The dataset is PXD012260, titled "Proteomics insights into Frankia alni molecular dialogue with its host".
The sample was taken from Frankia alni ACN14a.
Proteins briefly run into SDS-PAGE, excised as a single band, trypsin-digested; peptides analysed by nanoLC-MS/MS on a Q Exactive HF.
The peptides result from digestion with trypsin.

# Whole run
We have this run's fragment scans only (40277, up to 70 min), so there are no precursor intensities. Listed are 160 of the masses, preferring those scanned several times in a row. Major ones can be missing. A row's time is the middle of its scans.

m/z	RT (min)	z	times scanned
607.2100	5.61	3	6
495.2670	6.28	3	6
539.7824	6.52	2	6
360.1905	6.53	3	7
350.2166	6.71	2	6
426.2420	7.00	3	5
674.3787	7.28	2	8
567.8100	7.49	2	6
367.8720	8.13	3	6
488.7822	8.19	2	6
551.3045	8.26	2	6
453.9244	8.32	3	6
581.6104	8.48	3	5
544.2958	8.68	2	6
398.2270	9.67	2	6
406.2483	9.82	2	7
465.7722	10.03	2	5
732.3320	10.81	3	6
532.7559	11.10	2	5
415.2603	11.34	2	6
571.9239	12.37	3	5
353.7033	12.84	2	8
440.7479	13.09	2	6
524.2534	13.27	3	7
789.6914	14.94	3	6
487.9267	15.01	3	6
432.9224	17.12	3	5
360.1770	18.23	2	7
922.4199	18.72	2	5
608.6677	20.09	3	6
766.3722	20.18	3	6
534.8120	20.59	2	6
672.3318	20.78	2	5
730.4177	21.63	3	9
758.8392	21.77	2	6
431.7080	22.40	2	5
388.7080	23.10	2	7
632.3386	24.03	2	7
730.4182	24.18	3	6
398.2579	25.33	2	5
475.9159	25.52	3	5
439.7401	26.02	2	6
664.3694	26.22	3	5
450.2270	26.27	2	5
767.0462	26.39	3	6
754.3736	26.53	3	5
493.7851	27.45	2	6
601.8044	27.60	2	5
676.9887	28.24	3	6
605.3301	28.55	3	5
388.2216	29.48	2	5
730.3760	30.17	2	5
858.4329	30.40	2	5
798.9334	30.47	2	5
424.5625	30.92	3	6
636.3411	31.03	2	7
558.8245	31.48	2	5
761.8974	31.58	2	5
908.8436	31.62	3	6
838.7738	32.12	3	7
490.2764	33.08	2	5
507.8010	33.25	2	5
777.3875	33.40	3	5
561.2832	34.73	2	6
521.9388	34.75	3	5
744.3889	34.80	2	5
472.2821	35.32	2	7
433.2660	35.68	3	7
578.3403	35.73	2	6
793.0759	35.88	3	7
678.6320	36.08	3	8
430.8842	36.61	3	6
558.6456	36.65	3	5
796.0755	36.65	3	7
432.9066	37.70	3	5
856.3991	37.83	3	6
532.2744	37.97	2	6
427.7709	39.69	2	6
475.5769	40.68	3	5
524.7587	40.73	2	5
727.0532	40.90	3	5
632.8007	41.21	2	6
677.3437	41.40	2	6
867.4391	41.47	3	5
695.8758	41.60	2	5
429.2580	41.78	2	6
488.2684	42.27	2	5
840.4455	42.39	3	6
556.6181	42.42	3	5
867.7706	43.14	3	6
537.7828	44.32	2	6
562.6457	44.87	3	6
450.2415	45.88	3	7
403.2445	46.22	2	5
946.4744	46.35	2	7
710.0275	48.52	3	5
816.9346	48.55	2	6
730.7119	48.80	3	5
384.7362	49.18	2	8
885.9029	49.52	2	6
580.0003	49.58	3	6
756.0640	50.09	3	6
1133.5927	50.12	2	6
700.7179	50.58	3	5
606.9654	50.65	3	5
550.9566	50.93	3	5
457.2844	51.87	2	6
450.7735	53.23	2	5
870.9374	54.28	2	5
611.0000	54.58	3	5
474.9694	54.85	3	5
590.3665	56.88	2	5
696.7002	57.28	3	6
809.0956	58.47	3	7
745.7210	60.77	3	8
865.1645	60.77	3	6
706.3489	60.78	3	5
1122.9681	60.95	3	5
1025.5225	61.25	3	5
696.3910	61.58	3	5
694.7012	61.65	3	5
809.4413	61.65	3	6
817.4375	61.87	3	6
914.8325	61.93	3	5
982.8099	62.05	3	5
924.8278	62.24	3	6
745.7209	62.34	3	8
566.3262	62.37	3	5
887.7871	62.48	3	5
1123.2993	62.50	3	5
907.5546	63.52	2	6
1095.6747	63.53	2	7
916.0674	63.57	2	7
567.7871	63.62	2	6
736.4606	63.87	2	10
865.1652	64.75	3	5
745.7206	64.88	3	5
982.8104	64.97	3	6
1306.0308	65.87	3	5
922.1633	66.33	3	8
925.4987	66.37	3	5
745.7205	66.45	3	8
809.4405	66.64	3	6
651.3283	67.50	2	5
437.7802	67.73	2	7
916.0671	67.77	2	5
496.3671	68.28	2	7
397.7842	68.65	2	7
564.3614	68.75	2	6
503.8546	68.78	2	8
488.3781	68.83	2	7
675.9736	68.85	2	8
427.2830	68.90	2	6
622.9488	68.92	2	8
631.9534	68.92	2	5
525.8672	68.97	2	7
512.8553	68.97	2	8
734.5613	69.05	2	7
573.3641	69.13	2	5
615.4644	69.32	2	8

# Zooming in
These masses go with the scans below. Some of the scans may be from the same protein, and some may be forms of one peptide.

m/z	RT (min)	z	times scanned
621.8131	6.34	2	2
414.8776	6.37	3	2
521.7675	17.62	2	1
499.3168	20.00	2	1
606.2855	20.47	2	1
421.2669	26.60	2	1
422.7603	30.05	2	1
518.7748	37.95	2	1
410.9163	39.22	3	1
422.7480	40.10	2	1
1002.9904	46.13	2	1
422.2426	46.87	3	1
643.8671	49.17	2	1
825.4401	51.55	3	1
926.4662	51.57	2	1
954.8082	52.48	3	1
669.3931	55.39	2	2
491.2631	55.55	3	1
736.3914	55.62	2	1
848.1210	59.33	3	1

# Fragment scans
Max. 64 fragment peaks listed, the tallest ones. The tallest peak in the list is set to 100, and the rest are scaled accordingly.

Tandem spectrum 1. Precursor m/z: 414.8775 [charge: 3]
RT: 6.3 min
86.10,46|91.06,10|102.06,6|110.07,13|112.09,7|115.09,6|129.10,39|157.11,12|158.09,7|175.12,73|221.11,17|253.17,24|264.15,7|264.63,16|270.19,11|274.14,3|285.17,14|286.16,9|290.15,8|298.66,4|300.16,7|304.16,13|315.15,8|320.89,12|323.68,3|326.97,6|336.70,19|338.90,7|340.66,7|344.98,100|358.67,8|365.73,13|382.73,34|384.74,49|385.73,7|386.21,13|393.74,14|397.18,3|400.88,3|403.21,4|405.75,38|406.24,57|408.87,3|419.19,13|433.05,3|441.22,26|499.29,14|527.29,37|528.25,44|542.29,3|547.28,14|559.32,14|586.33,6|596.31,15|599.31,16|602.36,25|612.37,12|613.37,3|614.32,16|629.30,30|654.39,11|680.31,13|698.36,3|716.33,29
Shortlist:
1. RGAELSTSHER | confident, 99%
What each peak is: y1 175.12, y2 304.16, y3 441.22, y3²⁺ 221.11, y4 528.25, y4²⁺ 264.63, y5 629.30, y5²⁺ 315.15, y6 716.33, y6²⁺ 358.67, b3 285.17, b5 527.29, b5²⁺ 264.15, b6 614.32, y1-H2O 157.11, y1-NH3 158.09, b4-NH3 397.18, b6-H2O 596.31, b6-H2O²⁺ 298.66, a5 499.29, a6 586.33, precursor-H2O³⁺ 408.87, immonium L/I 86.10, immonium E 102.06, immonium H 110.07, immonium R-NH3 112.09

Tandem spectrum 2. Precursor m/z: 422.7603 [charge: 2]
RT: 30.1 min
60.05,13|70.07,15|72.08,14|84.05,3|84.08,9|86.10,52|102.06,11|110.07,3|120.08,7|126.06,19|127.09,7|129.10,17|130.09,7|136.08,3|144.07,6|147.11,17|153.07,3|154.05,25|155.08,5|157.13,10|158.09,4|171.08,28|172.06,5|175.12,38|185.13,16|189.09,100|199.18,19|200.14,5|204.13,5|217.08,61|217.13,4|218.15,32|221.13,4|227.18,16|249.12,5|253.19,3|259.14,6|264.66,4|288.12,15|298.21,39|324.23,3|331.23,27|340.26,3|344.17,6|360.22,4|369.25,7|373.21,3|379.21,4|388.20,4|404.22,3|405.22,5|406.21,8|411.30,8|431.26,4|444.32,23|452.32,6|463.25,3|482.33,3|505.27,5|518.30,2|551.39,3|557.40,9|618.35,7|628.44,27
Shortlist:
1. SEAIIIAK | confident, 99%
What each peak is: y1 147.11, y2 218.15, y3 331.23, y4 444.32, y5 557.40, y6 628.44, b2 217.08, b3 288.12, y1-H2O 129.10, y1-NH3 130.09, y2-H2O 200.14, a1 60.05, a2 189.09, AI-CO internal 157.13, AI internal 185.13, AII internal 298.21, AIII internal 411.30, immonium E-H2O 84.05, immonium K-NH3 84.08, immonium L/I 86.10, immonium E 102.06
Probably co-isolated: LIITGATR (2+), giving y1 175.12, b2 227.18, b3 340.26, y4 404.22, y5 505.27, y6 618.35

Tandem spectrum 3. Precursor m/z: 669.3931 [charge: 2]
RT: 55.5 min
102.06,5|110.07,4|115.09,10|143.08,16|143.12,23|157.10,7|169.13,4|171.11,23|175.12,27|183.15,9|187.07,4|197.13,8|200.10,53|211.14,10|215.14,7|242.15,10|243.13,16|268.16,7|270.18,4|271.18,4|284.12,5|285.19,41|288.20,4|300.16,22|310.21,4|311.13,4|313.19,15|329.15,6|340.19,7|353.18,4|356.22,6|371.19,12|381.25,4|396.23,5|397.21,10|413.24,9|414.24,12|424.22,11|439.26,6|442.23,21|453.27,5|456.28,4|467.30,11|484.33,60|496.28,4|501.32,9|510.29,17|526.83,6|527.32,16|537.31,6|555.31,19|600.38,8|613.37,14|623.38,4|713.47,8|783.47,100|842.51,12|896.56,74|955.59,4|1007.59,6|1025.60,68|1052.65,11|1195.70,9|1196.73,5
Shortlist:
1. AAGLELLGEPVLR | confident, 99%
What each peak is: y1 175.12, y2 288.20, y4 484.33, y5 613.37, y7 783.47, y8 896.56, y9 1025.60, y11 1195.70, b2 143.08, b3 200.10, b4 313.19, b5 442.23, b6 555.31, y2-NH3 271.18, y4-NH3 467.30, y9-H2O 1007.59, b5-H2O 424.22, b6-H2O 537.31, a2 115.09, a4 285.19, a5 414.24, a6 527.32, GL-CO internal 143.12, PV-CO internal 169.13, GL internal 171.11, GE internal 187.07, PV internal 197.13, LE-CO internal 215.14, AGL internal 242.15, LE internal 243.13, GEP internal 284.12, GLE internal 300.16, PVL internal 310.21, LEL internal 356.22, AGLE internal 371.19, LGEP internal 397.21, GLEL internal 413.24, EPVL internal 439.26, immonium E 102.06
Probably co-isolated: VGEPLELVGIGVR (2+), giving b2 157.10, b5 496.28, y5 501.32, y6 600.38, y7 713.47, y8 842.51, y9 955.59, y10 1052.65

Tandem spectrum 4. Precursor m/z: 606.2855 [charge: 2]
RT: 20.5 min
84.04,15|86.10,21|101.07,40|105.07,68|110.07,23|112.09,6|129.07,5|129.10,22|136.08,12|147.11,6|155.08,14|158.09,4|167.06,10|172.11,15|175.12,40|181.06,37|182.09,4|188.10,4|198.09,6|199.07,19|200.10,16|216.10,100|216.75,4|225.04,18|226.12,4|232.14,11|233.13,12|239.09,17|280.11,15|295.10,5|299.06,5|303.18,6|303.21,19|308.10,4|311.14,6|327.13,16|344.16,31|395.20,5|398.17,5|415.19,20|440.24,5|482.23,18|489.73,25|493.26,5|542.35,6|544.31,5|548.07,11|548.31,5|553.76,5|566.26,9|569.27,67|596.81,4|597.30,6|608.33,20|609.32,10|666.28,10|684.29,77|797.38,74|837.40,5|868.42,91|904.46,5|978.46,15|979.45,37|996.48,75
Shortlist:
1. SQQALDSSYGR | confident, 99%
What each peak is: y1 175.12, y2 232.14, y3 395.20, y4 482.23, y5 569.27, y6 684.29, y7 797.38, y8 868.42, y9 996.48, b2 216.10, b3 344.16, b4 415.19, y1-NH3 158.09, y6-H2O 666.28, y9-H2O 978.46, y9-NH3 979.45, y9-H2O²⁺ 489.73, y10-H2O²⁺ 553.76, b2-H2O 198.09, b2-NH3 199.07, b3-NH3 327.13, b4-NH3 398.17, a2 188.10, QA-CO internal 172.11, QA internal 200.10, immonium Q-NH3 84.04, immonium L/I 86.10, immonium Q 101.07, immonium R-NH3 112.09, immonium Y 136.08

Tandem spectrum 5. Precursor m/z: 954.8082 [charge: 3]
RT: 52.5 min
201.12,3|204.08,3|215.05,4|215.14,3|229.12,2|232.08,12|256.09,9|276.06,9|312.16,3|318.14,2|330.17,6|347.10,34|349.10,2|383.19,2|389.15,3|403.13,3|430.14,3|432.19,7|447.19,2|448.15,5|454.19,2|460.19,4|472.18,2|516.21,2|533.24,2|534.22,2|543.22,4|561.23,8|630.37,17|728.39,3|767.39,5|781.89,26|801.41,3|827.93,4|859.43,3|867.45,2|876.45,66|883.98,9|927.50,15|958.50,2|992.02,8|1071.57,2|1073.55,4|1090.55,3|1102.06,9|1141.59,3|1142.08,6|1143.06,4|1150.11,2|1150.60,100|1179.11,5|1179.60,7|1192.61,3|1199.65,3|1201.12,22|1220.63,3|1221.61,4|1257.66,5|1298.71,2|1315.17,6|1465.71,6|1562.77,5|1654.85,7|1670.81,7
Shortlist:
1. AC[Carbamidomethyl]DITPGYESPTISPLQREDWVAVR with an M+2 precursor | fairly confident, 90%
What each peak is: y5 630.37, y12²⁺ 728.39, y15²⁺ 883.98, y16²⁺ 927.50, y17²⁺ 992.02, y18²⁺ 1073.55, y19²⁺ 1102.06, y20²⁺ 1150.60, y21²⁺ 1201.12, y22²⁺ 1257.66, y23²⁺ 1315.17, b2 232.08, b3 347.10, b4 460.19, b5 561.23, y20-NH3²⁺ 1142.08, b5-H2O 543.22, a2 204.08, a4 432.19, a5 533.24, IS internal 201.12, IT internal 215.14, DI internal 229.12, C[Carbamidomethyl]D internal 276.06, DIT-H2O internal 312.16, PGY internal 318.14, DIT internal 330.17, C[Carbamidomethyl]DI internal 389.15, PGYE internal 447.19, PGYES internal 534.22

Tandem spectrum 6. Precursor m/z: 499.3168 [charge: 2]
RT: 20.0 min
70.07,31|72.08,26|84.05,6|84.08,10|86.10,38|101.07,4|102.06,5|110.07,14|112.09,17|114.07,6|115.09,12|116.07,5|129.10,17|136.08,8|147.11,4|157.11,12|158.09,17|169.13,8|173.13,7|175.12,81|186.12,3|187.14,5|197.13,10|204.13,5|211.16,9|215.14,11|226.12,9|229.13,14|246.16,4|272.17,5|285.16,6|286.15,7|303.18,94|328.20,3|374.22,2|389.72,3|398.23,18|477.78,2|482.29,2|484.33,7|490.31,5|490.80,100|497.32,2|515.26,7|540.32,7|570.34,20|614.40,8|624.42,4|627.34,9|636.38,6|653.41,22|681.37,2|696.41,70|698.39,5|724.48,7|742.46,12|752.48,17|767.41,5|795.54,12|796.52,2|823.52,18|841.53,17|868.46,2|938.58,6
Shortlist:
1. RVQGVLVAR | confident, 99%
What each peak is: y1 175.12, y2 246.16, y6 614.40, y7 742.46, y8 841.53, b5 540.32, b6 653.41, b7 752.48, b8 823.52, y1-H2O 157.11, y1-NH3 158.09, y2-NH3 229.13, y3-NH3 328.20, b6-NH3 636.38, a7 724.48, precursor-H2O²⁺ 490.31, precursor-NH3²⁺ 490.80, immonium V 72.08, immonium Q-NH3 84.05, immonium L/I 86.10, immonium Q 101.07, immonium R-NH3 112.09

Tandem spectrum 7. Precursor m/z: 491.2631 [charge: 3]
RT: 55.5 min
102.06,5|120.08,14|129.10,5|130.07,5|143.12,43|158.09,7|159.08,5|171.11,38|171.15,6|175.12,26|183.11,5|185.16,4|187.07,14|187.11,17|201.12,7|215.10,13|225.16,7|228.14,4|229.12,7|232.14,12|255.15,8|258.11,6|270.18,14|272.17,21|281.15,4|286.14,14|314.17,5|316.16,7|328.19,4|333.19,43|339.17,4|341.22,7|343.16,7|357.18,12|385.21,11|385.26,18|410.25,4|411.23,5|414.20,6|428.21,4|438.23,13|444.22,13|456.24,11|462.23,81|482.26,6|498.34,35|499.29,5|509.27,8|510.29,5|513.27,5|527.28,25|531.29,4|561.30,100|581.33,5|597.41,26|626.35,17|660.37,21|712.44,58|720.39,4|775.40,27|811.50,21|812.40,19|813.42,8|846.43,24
Shortlist:
1. LGVADAVADVVETGR | confident, 99%
What each peak is: y1 175.12, y2 232.14, y3 333.19, y4 462.23, y5 561.30, y5²⁺ 281.15, y6 660.37, y7 775.40, y8 846.43, b2 171.11, b3 270.18, b4 341.22, b6 527.28, b7 626.35, y1-NH3 158.09, y3-NH3 316.16, y4-H2O 444.22, b5-H2O 438.23, b6-H2O 509.27, a2 143.12, a6 499.29, TG internal 159.08, AD internal 187.07, DV-CO internal 187.11, VE-CO internal 201.12, DV internal 215.10, GVA internal 228.14, VE internal 229.12, ADA internal 258.11, VAD internal 286.14, DVV internal 314.17, VVE internal 328.19, GVAD internal 343.16, VADA internal 357.18, immonium E 102.06
Probably co-isolated: GLVDVLIPR (2+), giving y2 272.17, b4 385.21, y3 385.26, y4 498.34, y5 597.41, y6 712.44, y7 811.50

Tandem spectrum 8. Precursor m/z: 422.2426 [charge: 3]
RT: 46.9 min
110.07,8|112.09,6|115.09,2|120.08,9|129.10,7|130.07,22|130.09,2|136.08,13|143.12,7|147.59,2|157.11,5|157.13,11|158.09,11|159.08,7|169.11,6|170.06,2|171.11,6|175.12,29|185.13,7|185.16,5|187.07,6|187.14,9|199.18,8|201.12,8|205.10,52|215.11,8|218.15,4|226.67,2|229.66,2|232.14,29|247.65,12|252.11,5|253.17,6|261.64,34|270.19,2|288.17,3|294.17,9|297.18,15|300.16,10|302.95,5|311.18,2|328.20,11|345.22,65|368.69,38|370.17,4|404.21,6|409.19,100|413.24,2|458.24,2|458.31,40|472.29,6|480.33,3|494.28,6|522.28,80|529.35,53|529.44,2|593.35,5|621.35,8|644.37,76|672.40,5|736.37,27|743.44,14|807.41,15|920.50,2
Shortlist:
1. RHDLVDALLGR | confident, 99%
What each peak is: y1 175.12, y2 232.14, y3 345.22, y4 458.31, y4²⁺ 229.66, y5 529.35, y6 644.37, y7 743.44, b2 294.17, b2²⁺ 147.59, b3 409.19, b3²⁺ 205.10, b4 522.28, b4²⁺ 261.64, b5 621.35, b5²⁺ 311.18, b6 736.37, b6²⁺ 368.69, b7 807.41, b7²⁺ 404.21, b8 920.50, y1-H2O 157.11, y1-NH3 158.09, y2-NH3 215.11, y3-NH3 328.20, a4 494.28, a5 593.35, LG-CO internal 143.12, AL-CO internal 157.13, DA-CO internal 159.08, LG internal 171.11, AL internal 185.13, DA internal 187.07, DAL internal 300.16, DALL internal 413.24, immonium H 110.07, immonium R-NH3 112.09

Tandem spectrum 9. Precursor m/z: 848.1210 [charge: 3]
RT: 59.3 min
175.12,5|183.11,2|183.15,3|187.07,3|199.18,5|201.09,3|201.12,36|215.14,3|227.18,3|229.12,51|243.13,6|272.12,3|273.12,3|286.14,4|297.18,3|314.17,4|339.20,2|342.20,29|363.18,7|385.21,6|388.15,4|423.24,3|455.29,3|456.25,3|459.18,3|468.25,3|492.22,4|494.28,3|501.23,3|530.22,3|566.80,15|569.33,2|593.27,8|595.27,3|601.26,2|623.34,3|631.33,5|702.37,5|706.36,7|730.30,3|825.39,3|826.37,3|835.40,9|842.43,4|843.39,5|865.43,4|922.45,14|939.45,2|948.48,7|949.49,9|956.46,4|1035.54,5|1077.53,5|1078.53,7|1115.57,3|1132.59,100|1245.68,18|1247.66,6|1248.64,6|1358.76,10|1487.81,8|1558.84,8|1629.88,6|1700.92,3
Shortlist:
1. DLLLDSNAAAAELLPLGYAHATFR | fairly confident, 90%
What each peak is: y1 175.12, y3 423.24, y4 494.28, y5 631.33, y6 702.37, y7 865.43, y8 922.45, y9 1035.54, y10 1132.59, y10²⁺ 566.80, y11 1245.68, y11²⁺ 623.34, y12 1358.76, y13 1487.81, y14 1558.84, y15 1629.88, y16 1700.92, b2 229.12, b3 342.20, b4 455.29, b8 842.43, y10-NH3 1115.57, a2 201.12, LL-CO internal 199.18, AE internal 201.09, EL-CO internal 215.14, LL internal 227.18, EL internal 243.13, AAE internal 272.12, SNA internal 273.12, AEL internal 314.17, DSNA internal 388.15
Probably co-isolated: EGVVTVEESNTFGLELELTEGMR (3+), giving b2 187.07, b3 286.14, y3 363.18, b4 385.21, y4 492.22, y5 593.27, y6 706.36, y7 835.40, y8 948.48, y9 1077.53

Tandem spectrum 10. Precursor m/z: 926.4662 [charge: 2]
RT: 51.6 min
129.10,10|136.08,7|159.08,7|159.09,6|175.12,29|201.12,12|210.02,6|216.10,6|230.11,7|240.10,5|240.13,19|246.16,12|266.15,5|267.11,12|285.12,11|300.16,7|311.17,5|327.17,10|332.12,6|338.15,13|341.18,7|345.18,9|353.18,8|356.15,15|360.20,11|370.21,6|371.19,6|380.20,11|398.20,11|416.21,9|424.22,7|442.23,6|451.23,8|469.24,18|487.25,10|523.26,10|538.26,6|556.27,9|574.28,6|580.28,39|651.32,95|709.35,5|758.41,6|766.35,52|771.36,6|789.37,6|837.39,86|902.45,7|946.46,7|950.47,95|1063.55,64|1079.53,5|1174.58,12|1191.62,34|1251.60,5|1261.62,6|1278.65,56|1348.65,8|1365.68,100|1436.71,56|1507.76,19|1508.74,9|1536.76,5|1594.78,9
Shortlist:
1. GSLSAASSQLLADAGYNAR | confident, 99%
What each peak is: y1 175.12, y2 246.16, y3 360.20, y4 523.26, y5 580.28, y6 651.32, y7 766.35, y8 837.39, y9 950.47, y10 1063.55, y11 1191.62, y12 1278.65, y13 1365.68, y14 1436.71, y15 1507.76, y16 1594.78, b4 345.18, b5 416.21, b6 487.25, b7 574.28, b9 789.37, y11-NH3 1174.58, y12-NH3 1261.62, y13-NH3 1348.65, b3-H2O 240.13, b4-H2O 327.17, b5-H2O 398.20, b6-H2O 469.24, b7-H2O 556.27, b9-H2O 771.36, SA internal 159.08, SL internal 201.12, SQ internal 216.10, SAA internal 230.11, LAD internal 300.16, LADA internal 371.19, immonium Y 136.08

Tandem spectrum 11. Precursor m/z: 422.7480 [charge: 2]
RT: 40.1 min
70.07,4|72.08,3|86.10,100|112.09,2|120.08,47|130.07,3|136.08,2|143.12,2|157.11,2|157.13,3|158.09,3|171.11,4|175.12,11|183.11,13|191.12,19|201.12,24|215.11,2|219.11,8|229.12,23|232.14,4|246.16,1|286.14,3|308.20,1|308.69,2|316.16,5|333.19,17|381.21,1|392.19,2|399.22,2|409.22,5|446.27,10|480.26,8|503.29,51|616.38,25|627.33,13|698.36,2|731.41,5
Shortlist:
1. LDLGITGR | confident, 99%
What each peak is: y1 175.12, y2 232.14, y3 333.19, y4 446.27, y5 503.29, y6 616.38, y6²⁺ 308.69, y7 731.41, b2 229.12, b4 399.22, y1-H2O 157.11, y1-NH3 158.09, y2-NH3 215.11, y3-NH3 316.16, b4-H2O 381.21, a2 201.12, LG-CO internal 143.12, LG internal 171.11, DLG internal 286.14, immonium L/I 86.10, immonium R-NH3 112.09

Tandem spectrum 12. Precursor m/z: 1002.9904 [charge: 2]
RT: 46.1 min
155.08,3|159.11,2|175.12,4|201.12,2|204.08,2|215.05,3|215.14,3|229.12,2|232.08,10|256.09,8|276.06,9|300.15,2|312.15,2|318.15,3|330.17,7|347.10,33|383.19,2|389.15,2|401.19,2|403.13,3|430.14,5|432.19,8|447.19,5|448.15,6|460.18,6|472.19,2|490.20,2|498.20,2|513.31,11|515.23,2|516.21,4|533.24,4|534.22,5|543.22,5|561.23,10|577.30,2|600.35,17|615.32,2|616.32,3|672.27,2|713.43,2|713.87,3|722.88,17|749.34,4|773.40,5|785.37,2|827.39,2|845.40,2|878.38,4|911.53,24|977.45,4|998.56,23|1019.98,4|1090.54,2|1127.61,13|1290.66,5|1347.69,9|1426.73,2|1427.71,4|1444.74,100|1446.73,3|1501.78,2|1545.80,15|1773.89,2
Shortlist:
1. AC[Carbamidomethyl]DITPGYESPTISPLQR | confident, 99%
What each peak is: y1 175.12, y4 513.31, y5 600.35, y6 713.43, y8 911.53, y9 998.56, y10 1127.61, y11 1290.66, y12 1347.69, y13 1444.74, y13²⁺ 722.88, y14 1545.80, y14²⁺ 773.40, b2 232.08, b3 347.10, b4 460.18, b5 561.23, b8 878.38, y13-H2O 1426.73, y13-NH3 1427.71, y13-H2O²⁺ 713.87, b5-H2O 543.22, a2 204.08, a4 432.19, a5 533.24, PG internal 155.08, IS internal 201.12, IT internal 215.14, DI internal 229.12, C[Carbamidomethyl]D internal 276.06, DIT-H2O internal 312.15, PGY internal 318.15, DIT internal 330.17, C[Carbamidomethyl]DI internal 389.15, PGYE internal 447.19, C[Carbamidomethyl]DIT internal 490.20, PGYES internal 534.22
Probably co-isolated: LADC[Carbamidomethyl]QYTDPERC[Carbamidomethyl]ELYIVEGDSAGGSAK (3+), giving b3 300.15, y7 577.30, y9 749.34, y11 977.45, y12 1090.54

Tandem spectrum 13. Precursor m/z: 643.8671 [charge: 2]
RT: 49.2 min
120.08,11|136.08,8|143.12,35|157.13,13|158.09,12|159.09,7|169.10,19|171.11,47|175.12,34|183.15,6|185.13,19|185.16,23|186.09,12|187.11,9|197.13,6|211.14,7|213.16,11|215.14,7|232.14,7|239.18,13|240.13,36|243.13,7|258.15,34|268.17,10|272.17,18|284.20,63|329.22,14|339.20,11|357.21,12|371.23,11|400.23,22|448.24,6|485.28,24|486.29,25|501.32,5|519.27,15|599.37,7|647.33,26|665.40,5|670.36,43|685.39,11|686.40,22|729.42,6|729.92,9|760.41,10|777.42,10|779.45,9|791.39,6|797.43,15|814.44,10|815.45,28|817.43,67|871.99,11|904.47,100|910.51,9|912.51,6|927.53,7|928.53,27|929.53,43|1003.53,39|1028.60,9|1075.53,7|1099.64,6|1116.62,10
Shortlist:
1. GILVSGIQAC[Carbamidomethyl]RL | confident, 99%
What each peak is: y3 448.24, y4 519.27, y5 647.33, y6 760.41, y7 817.43, y8 904.47, y9 1003.53, y10 1116.62, b2 171.11, b3 284.20, a2 143.12, SGI-H2O internal 240.13, SGI internal 258.15, LVSG internal 357.21

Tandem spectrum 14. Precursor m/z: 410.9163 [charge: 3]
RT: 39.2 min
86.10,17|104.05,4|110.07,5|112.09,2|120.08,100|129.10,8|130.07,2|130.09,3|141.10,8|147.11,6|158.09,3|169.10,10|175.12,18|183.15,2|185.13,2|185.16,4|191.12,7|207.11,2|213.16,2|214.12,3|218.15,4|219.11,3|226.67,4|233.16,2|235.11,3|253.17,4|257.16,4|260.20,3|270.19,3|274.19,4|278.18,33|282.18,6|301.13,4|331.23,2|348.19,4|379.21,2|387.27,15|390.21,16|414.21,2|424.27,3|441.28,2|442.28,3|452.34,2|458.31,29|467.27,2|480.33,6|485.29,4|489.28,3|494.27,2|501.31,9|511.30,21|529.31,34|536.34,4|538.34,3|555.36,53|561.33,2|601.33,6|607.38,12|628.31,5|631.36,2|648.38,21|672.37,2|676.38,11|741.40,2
Shortlist:
1. RIATSFPALVR | confident, 99%
What each peak is: y1 175.12, y2 274.19, y3 387.27, y4 458.31, y5 555.36, y5²⁺ 278.18, b2 270.19, b4 442.28, b5 529.31, b6 676.38, y1-NH3 158.09, y2-NH3 257.16, y4-NH3 441.28, y5-NH3 538.34, b2-NH3 253.17, b4-H2O 424.27, b5-H2O 511.30, a5 501.31, a6 648.38, PA-CO internal 141.10, PA internal 169.10, IA internal 185.13, LV-CO internal 185.16, SF-CO internal 207.11, LV internal 213.16, SF internal 235.11, PAL internal 282.18, immonium L/I 86.10, immonium R-NH3 112.09, immonium F 120.08

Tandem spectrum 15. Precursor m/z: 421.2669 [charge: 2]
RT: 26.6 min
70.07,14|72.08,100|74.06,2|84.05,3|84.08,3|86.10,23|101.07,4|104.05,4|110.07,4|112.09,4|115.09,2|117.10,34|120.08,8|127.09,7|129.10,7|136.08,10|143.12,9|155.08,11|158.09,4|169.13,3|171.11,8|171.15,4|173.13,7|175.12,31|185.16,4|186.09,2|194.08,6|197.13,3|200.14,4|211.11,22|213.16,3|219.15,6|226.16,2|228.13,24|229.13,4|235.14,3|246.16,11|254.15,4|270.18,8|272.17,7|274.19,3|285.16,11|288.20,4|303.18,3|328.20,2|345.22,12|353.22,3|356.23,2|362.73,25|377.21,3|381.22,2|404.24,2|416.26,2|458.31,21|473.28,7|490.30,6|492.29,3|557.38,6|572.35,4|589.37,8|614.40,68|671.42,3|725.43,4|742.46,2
Relative to scan 6, this peptide measures about 156.10 Da lighter. Shared peaks include scan 6's y1, y2, y6 and y7.
Shortlist:
1. VQGVLVAR | confident, 99%
What each peak is: y1 175.12, y2 246.16, y3 345.22, y4 458.31, y5 557.38, y6 614.40, y7 742.46, b2 228.13, b3 285.16, y1-NH3 158.09, y2-NH3 229.13, y3-NH3 328.20, y7-NH3 725.43, b2-NH3 211.11, a2 200.14, VA-CO internal 143.12, VA internal 171.11, VL-CO internal 185.16, QG internal 186.09, VL internal 213.16, GVL internal 270.18, immonium V 72.08, immonium Q-NH3 84.05, immonium L/I 86.10, immonium Q 101.07, immonium R-NH3 112.09
Probably co-isolated: GPVVLTTR (2+), giving b2 155.08, b3 254.15, b4 353.22, y3 377.21, y4 490.30, y5 589.37

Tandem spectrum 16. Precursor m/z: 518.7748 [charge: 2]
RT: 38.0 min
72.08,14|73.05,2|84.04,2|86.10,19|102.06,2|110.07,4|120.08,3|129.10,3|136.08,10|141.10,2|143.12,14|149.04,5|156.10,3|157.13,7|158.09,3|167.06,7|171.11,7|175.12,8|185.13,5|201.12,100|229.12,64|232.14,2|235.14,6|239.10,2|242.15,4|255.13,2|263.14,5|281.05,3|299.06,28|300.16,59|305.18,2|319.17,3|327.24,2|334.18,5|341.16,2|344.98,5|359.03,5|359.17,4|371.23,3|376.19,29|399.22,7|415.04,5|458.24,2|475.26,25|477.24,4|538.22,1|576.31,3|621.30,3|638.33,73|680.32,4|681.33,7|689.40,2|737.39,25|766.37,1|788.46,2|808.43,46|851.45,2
Shortlist:
1. DIAVYVGSGR | confident, 99%
What each peak is: y1 175.12, y2 232.14, y3 319.17, y4 376.19, y5 475.26, y6 638.33, y7 737.39, y8 808.43, b2 229.12, b3 300.16, b4 399.22, y1-NH3 158.09, y4-NH3 359.17, y5-NH3 458.24, y6-NH3 621.30, a2 201.12, a4 371.23, AV-CO internal 143.12, IA-CO internal 157.13, AV internal 171.11, IA internal 185.13, VY-CO internal 235.14, VY internal 263.14, AVY internal 334.18, immonium V 72.08, immonium L/I 86.10, immonium Y 136.08
Probably co-isolated: VSDIDHVVLVGGSTR (3+), giving y5 477.24, y6 576.31, y7 689.40, b7 766.37, y8 788.46

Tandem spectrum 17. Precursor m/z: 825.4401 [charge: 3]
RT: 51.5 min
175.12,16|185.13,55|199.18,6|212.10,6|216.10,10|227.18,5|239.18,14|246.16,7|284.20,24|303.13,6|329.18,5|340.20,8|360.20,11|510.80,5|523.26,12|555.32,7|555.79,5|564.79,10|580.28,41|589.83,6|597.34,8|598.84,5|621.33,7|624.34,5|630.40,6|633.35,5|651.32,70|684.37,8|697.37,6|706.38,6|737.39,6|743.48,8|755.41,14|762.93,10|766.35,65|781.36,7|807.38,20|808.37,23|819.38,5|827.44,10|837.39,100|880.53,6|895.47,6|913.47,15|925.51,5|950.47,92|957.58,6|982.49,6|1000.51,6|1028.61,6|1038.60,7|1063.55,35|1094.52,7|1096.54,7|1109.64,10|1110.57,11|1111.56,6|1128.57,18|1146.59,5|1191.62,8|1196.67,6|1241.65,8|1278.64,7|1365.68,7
Relative to scan 10, the neutral mass is about 622.38 Da heavier. The peaks in common include that scan's y6, y7, y8, y9, y10, y11, y12 and y13. Shifted by that mass: scan 10's b5 to 1038.60 (b11 here), b6 to 1109.64 (b12 here), b7 to 1196.67 (b13 here).
Shortlist:
1. IAVPNKGSLSAASSQLLADAGYNAR | confident, 99%
What each peak is: y1 175.12, y2 246.16, y3 360.20, y4 523.26, y5 580.28, y6 651.32, y7 766.35, y8 837.39, y9 950.47, y10 1063.55, y11 1191.62, y12 1278.64, y13 1365.68, b2 185.13, b3 284.20, b9 880.53, b11 1038.60, b12 1109.64, b12²⁺ 555.32, b13 1196.67, b13²⁺ 598.84, b15²⁺ 706.38, b16²⁺ 762.93, y8-H2O 819.38, b11-H2O²⁺ 510.80, b13-H2O²⁺ 589.83, b14-H2O²⁺ 633.35, b15-H2O²⁺ 697.37, LL-CO internal 199.18, PN internal 212.10, SQ internal 216.10, LL internal 227.18, SSQ internal 303.13, SQL internal 329.18, PNK internal 340.20, PNKGSL internal 597.34

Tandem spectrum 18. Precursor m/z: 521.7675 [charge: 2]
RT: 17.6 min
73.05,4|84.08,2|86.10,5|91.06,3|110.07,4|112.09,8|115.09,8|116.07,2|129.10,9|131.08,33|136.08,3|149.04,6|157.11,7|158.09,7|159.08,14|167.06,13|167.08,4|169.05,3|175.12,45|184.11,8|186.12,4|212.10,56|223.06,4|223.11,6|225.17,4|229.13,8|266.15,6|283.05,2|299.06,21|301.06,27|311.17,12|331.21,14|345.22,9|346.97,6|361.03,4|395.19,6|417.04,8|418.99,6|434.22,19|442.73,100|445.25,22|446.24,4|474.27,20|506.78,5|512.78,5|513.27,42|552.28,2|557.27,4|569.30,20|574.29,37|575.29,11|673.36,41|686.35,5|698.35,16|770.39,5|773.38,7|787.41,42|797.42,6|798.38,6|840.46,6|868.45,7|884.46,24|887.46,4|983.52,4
Shortlist:
1. SAPNVENGVR | confident, 99%
What each peak is: y1 175.12, y3 331.21, y4 445.25, y5 574.29, y6 673.36, y7 787.41, y8 884.46, y8²⁺ 442.73, b2 159.08, y1-H2O 157.11, y1-NH3 158.09, y5-NH3 557.27, y7-NH3 770.39, y8-NH3²⁺ 434.22, a2 131.08, PN-CO internal 184.11, PN internal 212.10, PNV internal 311.17, immonium R-NH3 112.09
Probably co-isolated: RLSPDEVAR (2+), giving y3 345.22, y4 474.27, b5 569.30, y6 686.35, b6 698.35, y7 773.38, b7 797.42

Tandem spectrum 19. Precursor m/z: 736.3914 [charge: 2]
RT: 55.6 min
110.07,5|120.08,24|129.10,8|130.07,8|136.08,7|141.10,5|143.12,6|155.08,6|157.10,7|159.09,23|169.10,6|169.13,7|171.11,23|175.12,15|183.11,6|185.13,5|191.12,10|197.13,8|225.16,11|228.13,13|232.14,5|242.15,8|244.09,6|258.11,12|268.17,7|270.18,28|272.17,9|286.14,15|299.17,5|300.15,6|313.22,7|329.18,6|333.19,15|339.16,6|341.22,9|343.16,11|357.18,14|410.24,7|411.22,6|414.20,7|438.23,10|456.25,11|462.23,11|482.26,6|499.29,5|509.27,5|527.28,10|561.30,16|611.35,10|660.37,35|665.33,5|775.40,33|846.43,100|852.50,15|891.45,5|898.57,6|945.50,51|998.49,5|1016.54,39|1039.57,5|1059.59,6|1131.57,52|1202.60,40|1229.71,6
Same neutral mass as scan 7, at another charge and at about the same time. Recurring here: that scan's y1, y2, y3, y4, y5, y6, y7 and y8.
Shortlist:
1. LGVADAVADVVETGR | confident, 99%
What each peak is: y1 175.12, y2 232.14, y3 333.19, y4 462.23, y5 561.30, y6 660.37, y7 775.40, y8 846.43, y9 945.50, y10 1016.54, y11 1131.57, y12 1202.60, b2 171.11, b3 270.18, b4 341.22, b5 456.25, b6 527.28, b5-H2O 438.23, b6-H2O 509.27, a2 143.12, a4 313.22, a6 499.29, GV-CO internal 129.10, GV internal 157.10, GVA internal 228.13, AVA internal 242.15, ADA internal 258.11, VAD internal 286.14, GVAD internal 343.16, VADA internal 357.18

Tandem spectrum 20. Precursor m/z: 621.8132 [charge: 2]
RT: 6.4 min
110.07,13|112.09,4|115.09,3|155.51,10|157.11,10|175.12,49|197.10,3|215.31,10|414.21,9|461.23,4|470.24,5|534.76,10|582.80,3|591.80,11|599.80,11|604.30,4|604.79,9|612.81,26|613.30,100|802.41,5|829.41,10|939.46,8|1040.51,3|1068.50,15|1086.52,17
Shortlist:
1. RGAELSTSHER | confident, 99%
What each peak is: y1 175.12, y7 829.41, y10 1086.52, b4 414.21, b8 802.41, b9 939.46, b9²⁺ 470.24, b10 1068.50, b10²⁺ 534.76, y1-H2O 157.11, b2-NH3 197.10, b9-H2O²⁺ 461.23, a10 1040.51, precursor-H2O²⁺ 612.81, precursor-NH3²⁺ 613.30, immonium H 110.07, immonium R-NH3 112.09

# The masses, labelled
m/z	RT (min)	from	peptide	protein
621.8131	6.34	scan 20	RGAELSTSHER	hisG
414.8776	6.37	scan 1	RGAELSTSHER	hisG
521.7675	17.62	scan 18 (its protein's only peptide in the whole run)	SAPNVENGVR	AMIN-like domain-containing protein (Q0RBS3) (rests on one peptide)
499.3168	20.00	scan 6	RVQGVLVAR	hisG
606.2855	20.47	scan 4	SQQALDSSYGR	Transcriptional regulator of the TetR family (Q0RIZ3)
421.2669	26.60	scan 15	VQGVLVAR	hisG
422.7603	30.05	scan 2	SEAIIIAK	hisG
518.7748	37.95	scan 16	DIAVYVGSGR	hisG
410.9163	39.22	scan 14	RIATSFPALVR	hisG
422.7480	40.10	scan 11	LDLGITGR	hisG
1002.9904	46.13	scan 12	AC[Carbamidomethyl]DITPGYESPTISPLQR	hisG
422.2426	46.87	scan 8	RHDLVDALLGR	Transcriptional regulator of the TetR family (Q0RIZ3)
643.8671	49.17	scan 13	GILVSGIQAC[Carbamidomethyl]RL	hisG
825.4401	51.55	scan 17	IAVPNKGSLSAASSQLLADAGYNAR	hisG
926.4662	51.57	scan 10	GSLSAASSQLLADAGYNAR	hisG
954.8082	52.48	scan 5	AC[Carbamidomethyl]DITPGYESPTISPLQREDWVAVR with an M+2 precursor	hisG
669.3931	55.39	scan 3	AAGLELLGEPVLR	hisG
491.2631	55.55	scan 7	LGVADAVADVVETGR	hisG
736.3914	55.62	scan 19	LGVADAVADVVETGR	hisG
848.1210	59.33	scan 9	DLLLDSNAAAAELLPLGYAHATFR	hisG

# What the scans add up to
- Scans 1, 2, 3, 5, 6, 7, 9, 10, 11, 12, 13, 14, 15, 16, 17, 19 and 20: 15 peptides of ATP phosphoribosyltransferase (hisG, Q0RBH3). These scans cover residues 6-30, 54-95, 113-123, 149-163, 167-198, 202-210, 227-251 and 273-284 of its 284 residues.
- Scans 4 and 8: 2 peptides of Transcriptional regulator of the TetR family (FRAAL3879, Q0RIZ3). These scans cover residues 56-66 and 118-128 of its 233 residues.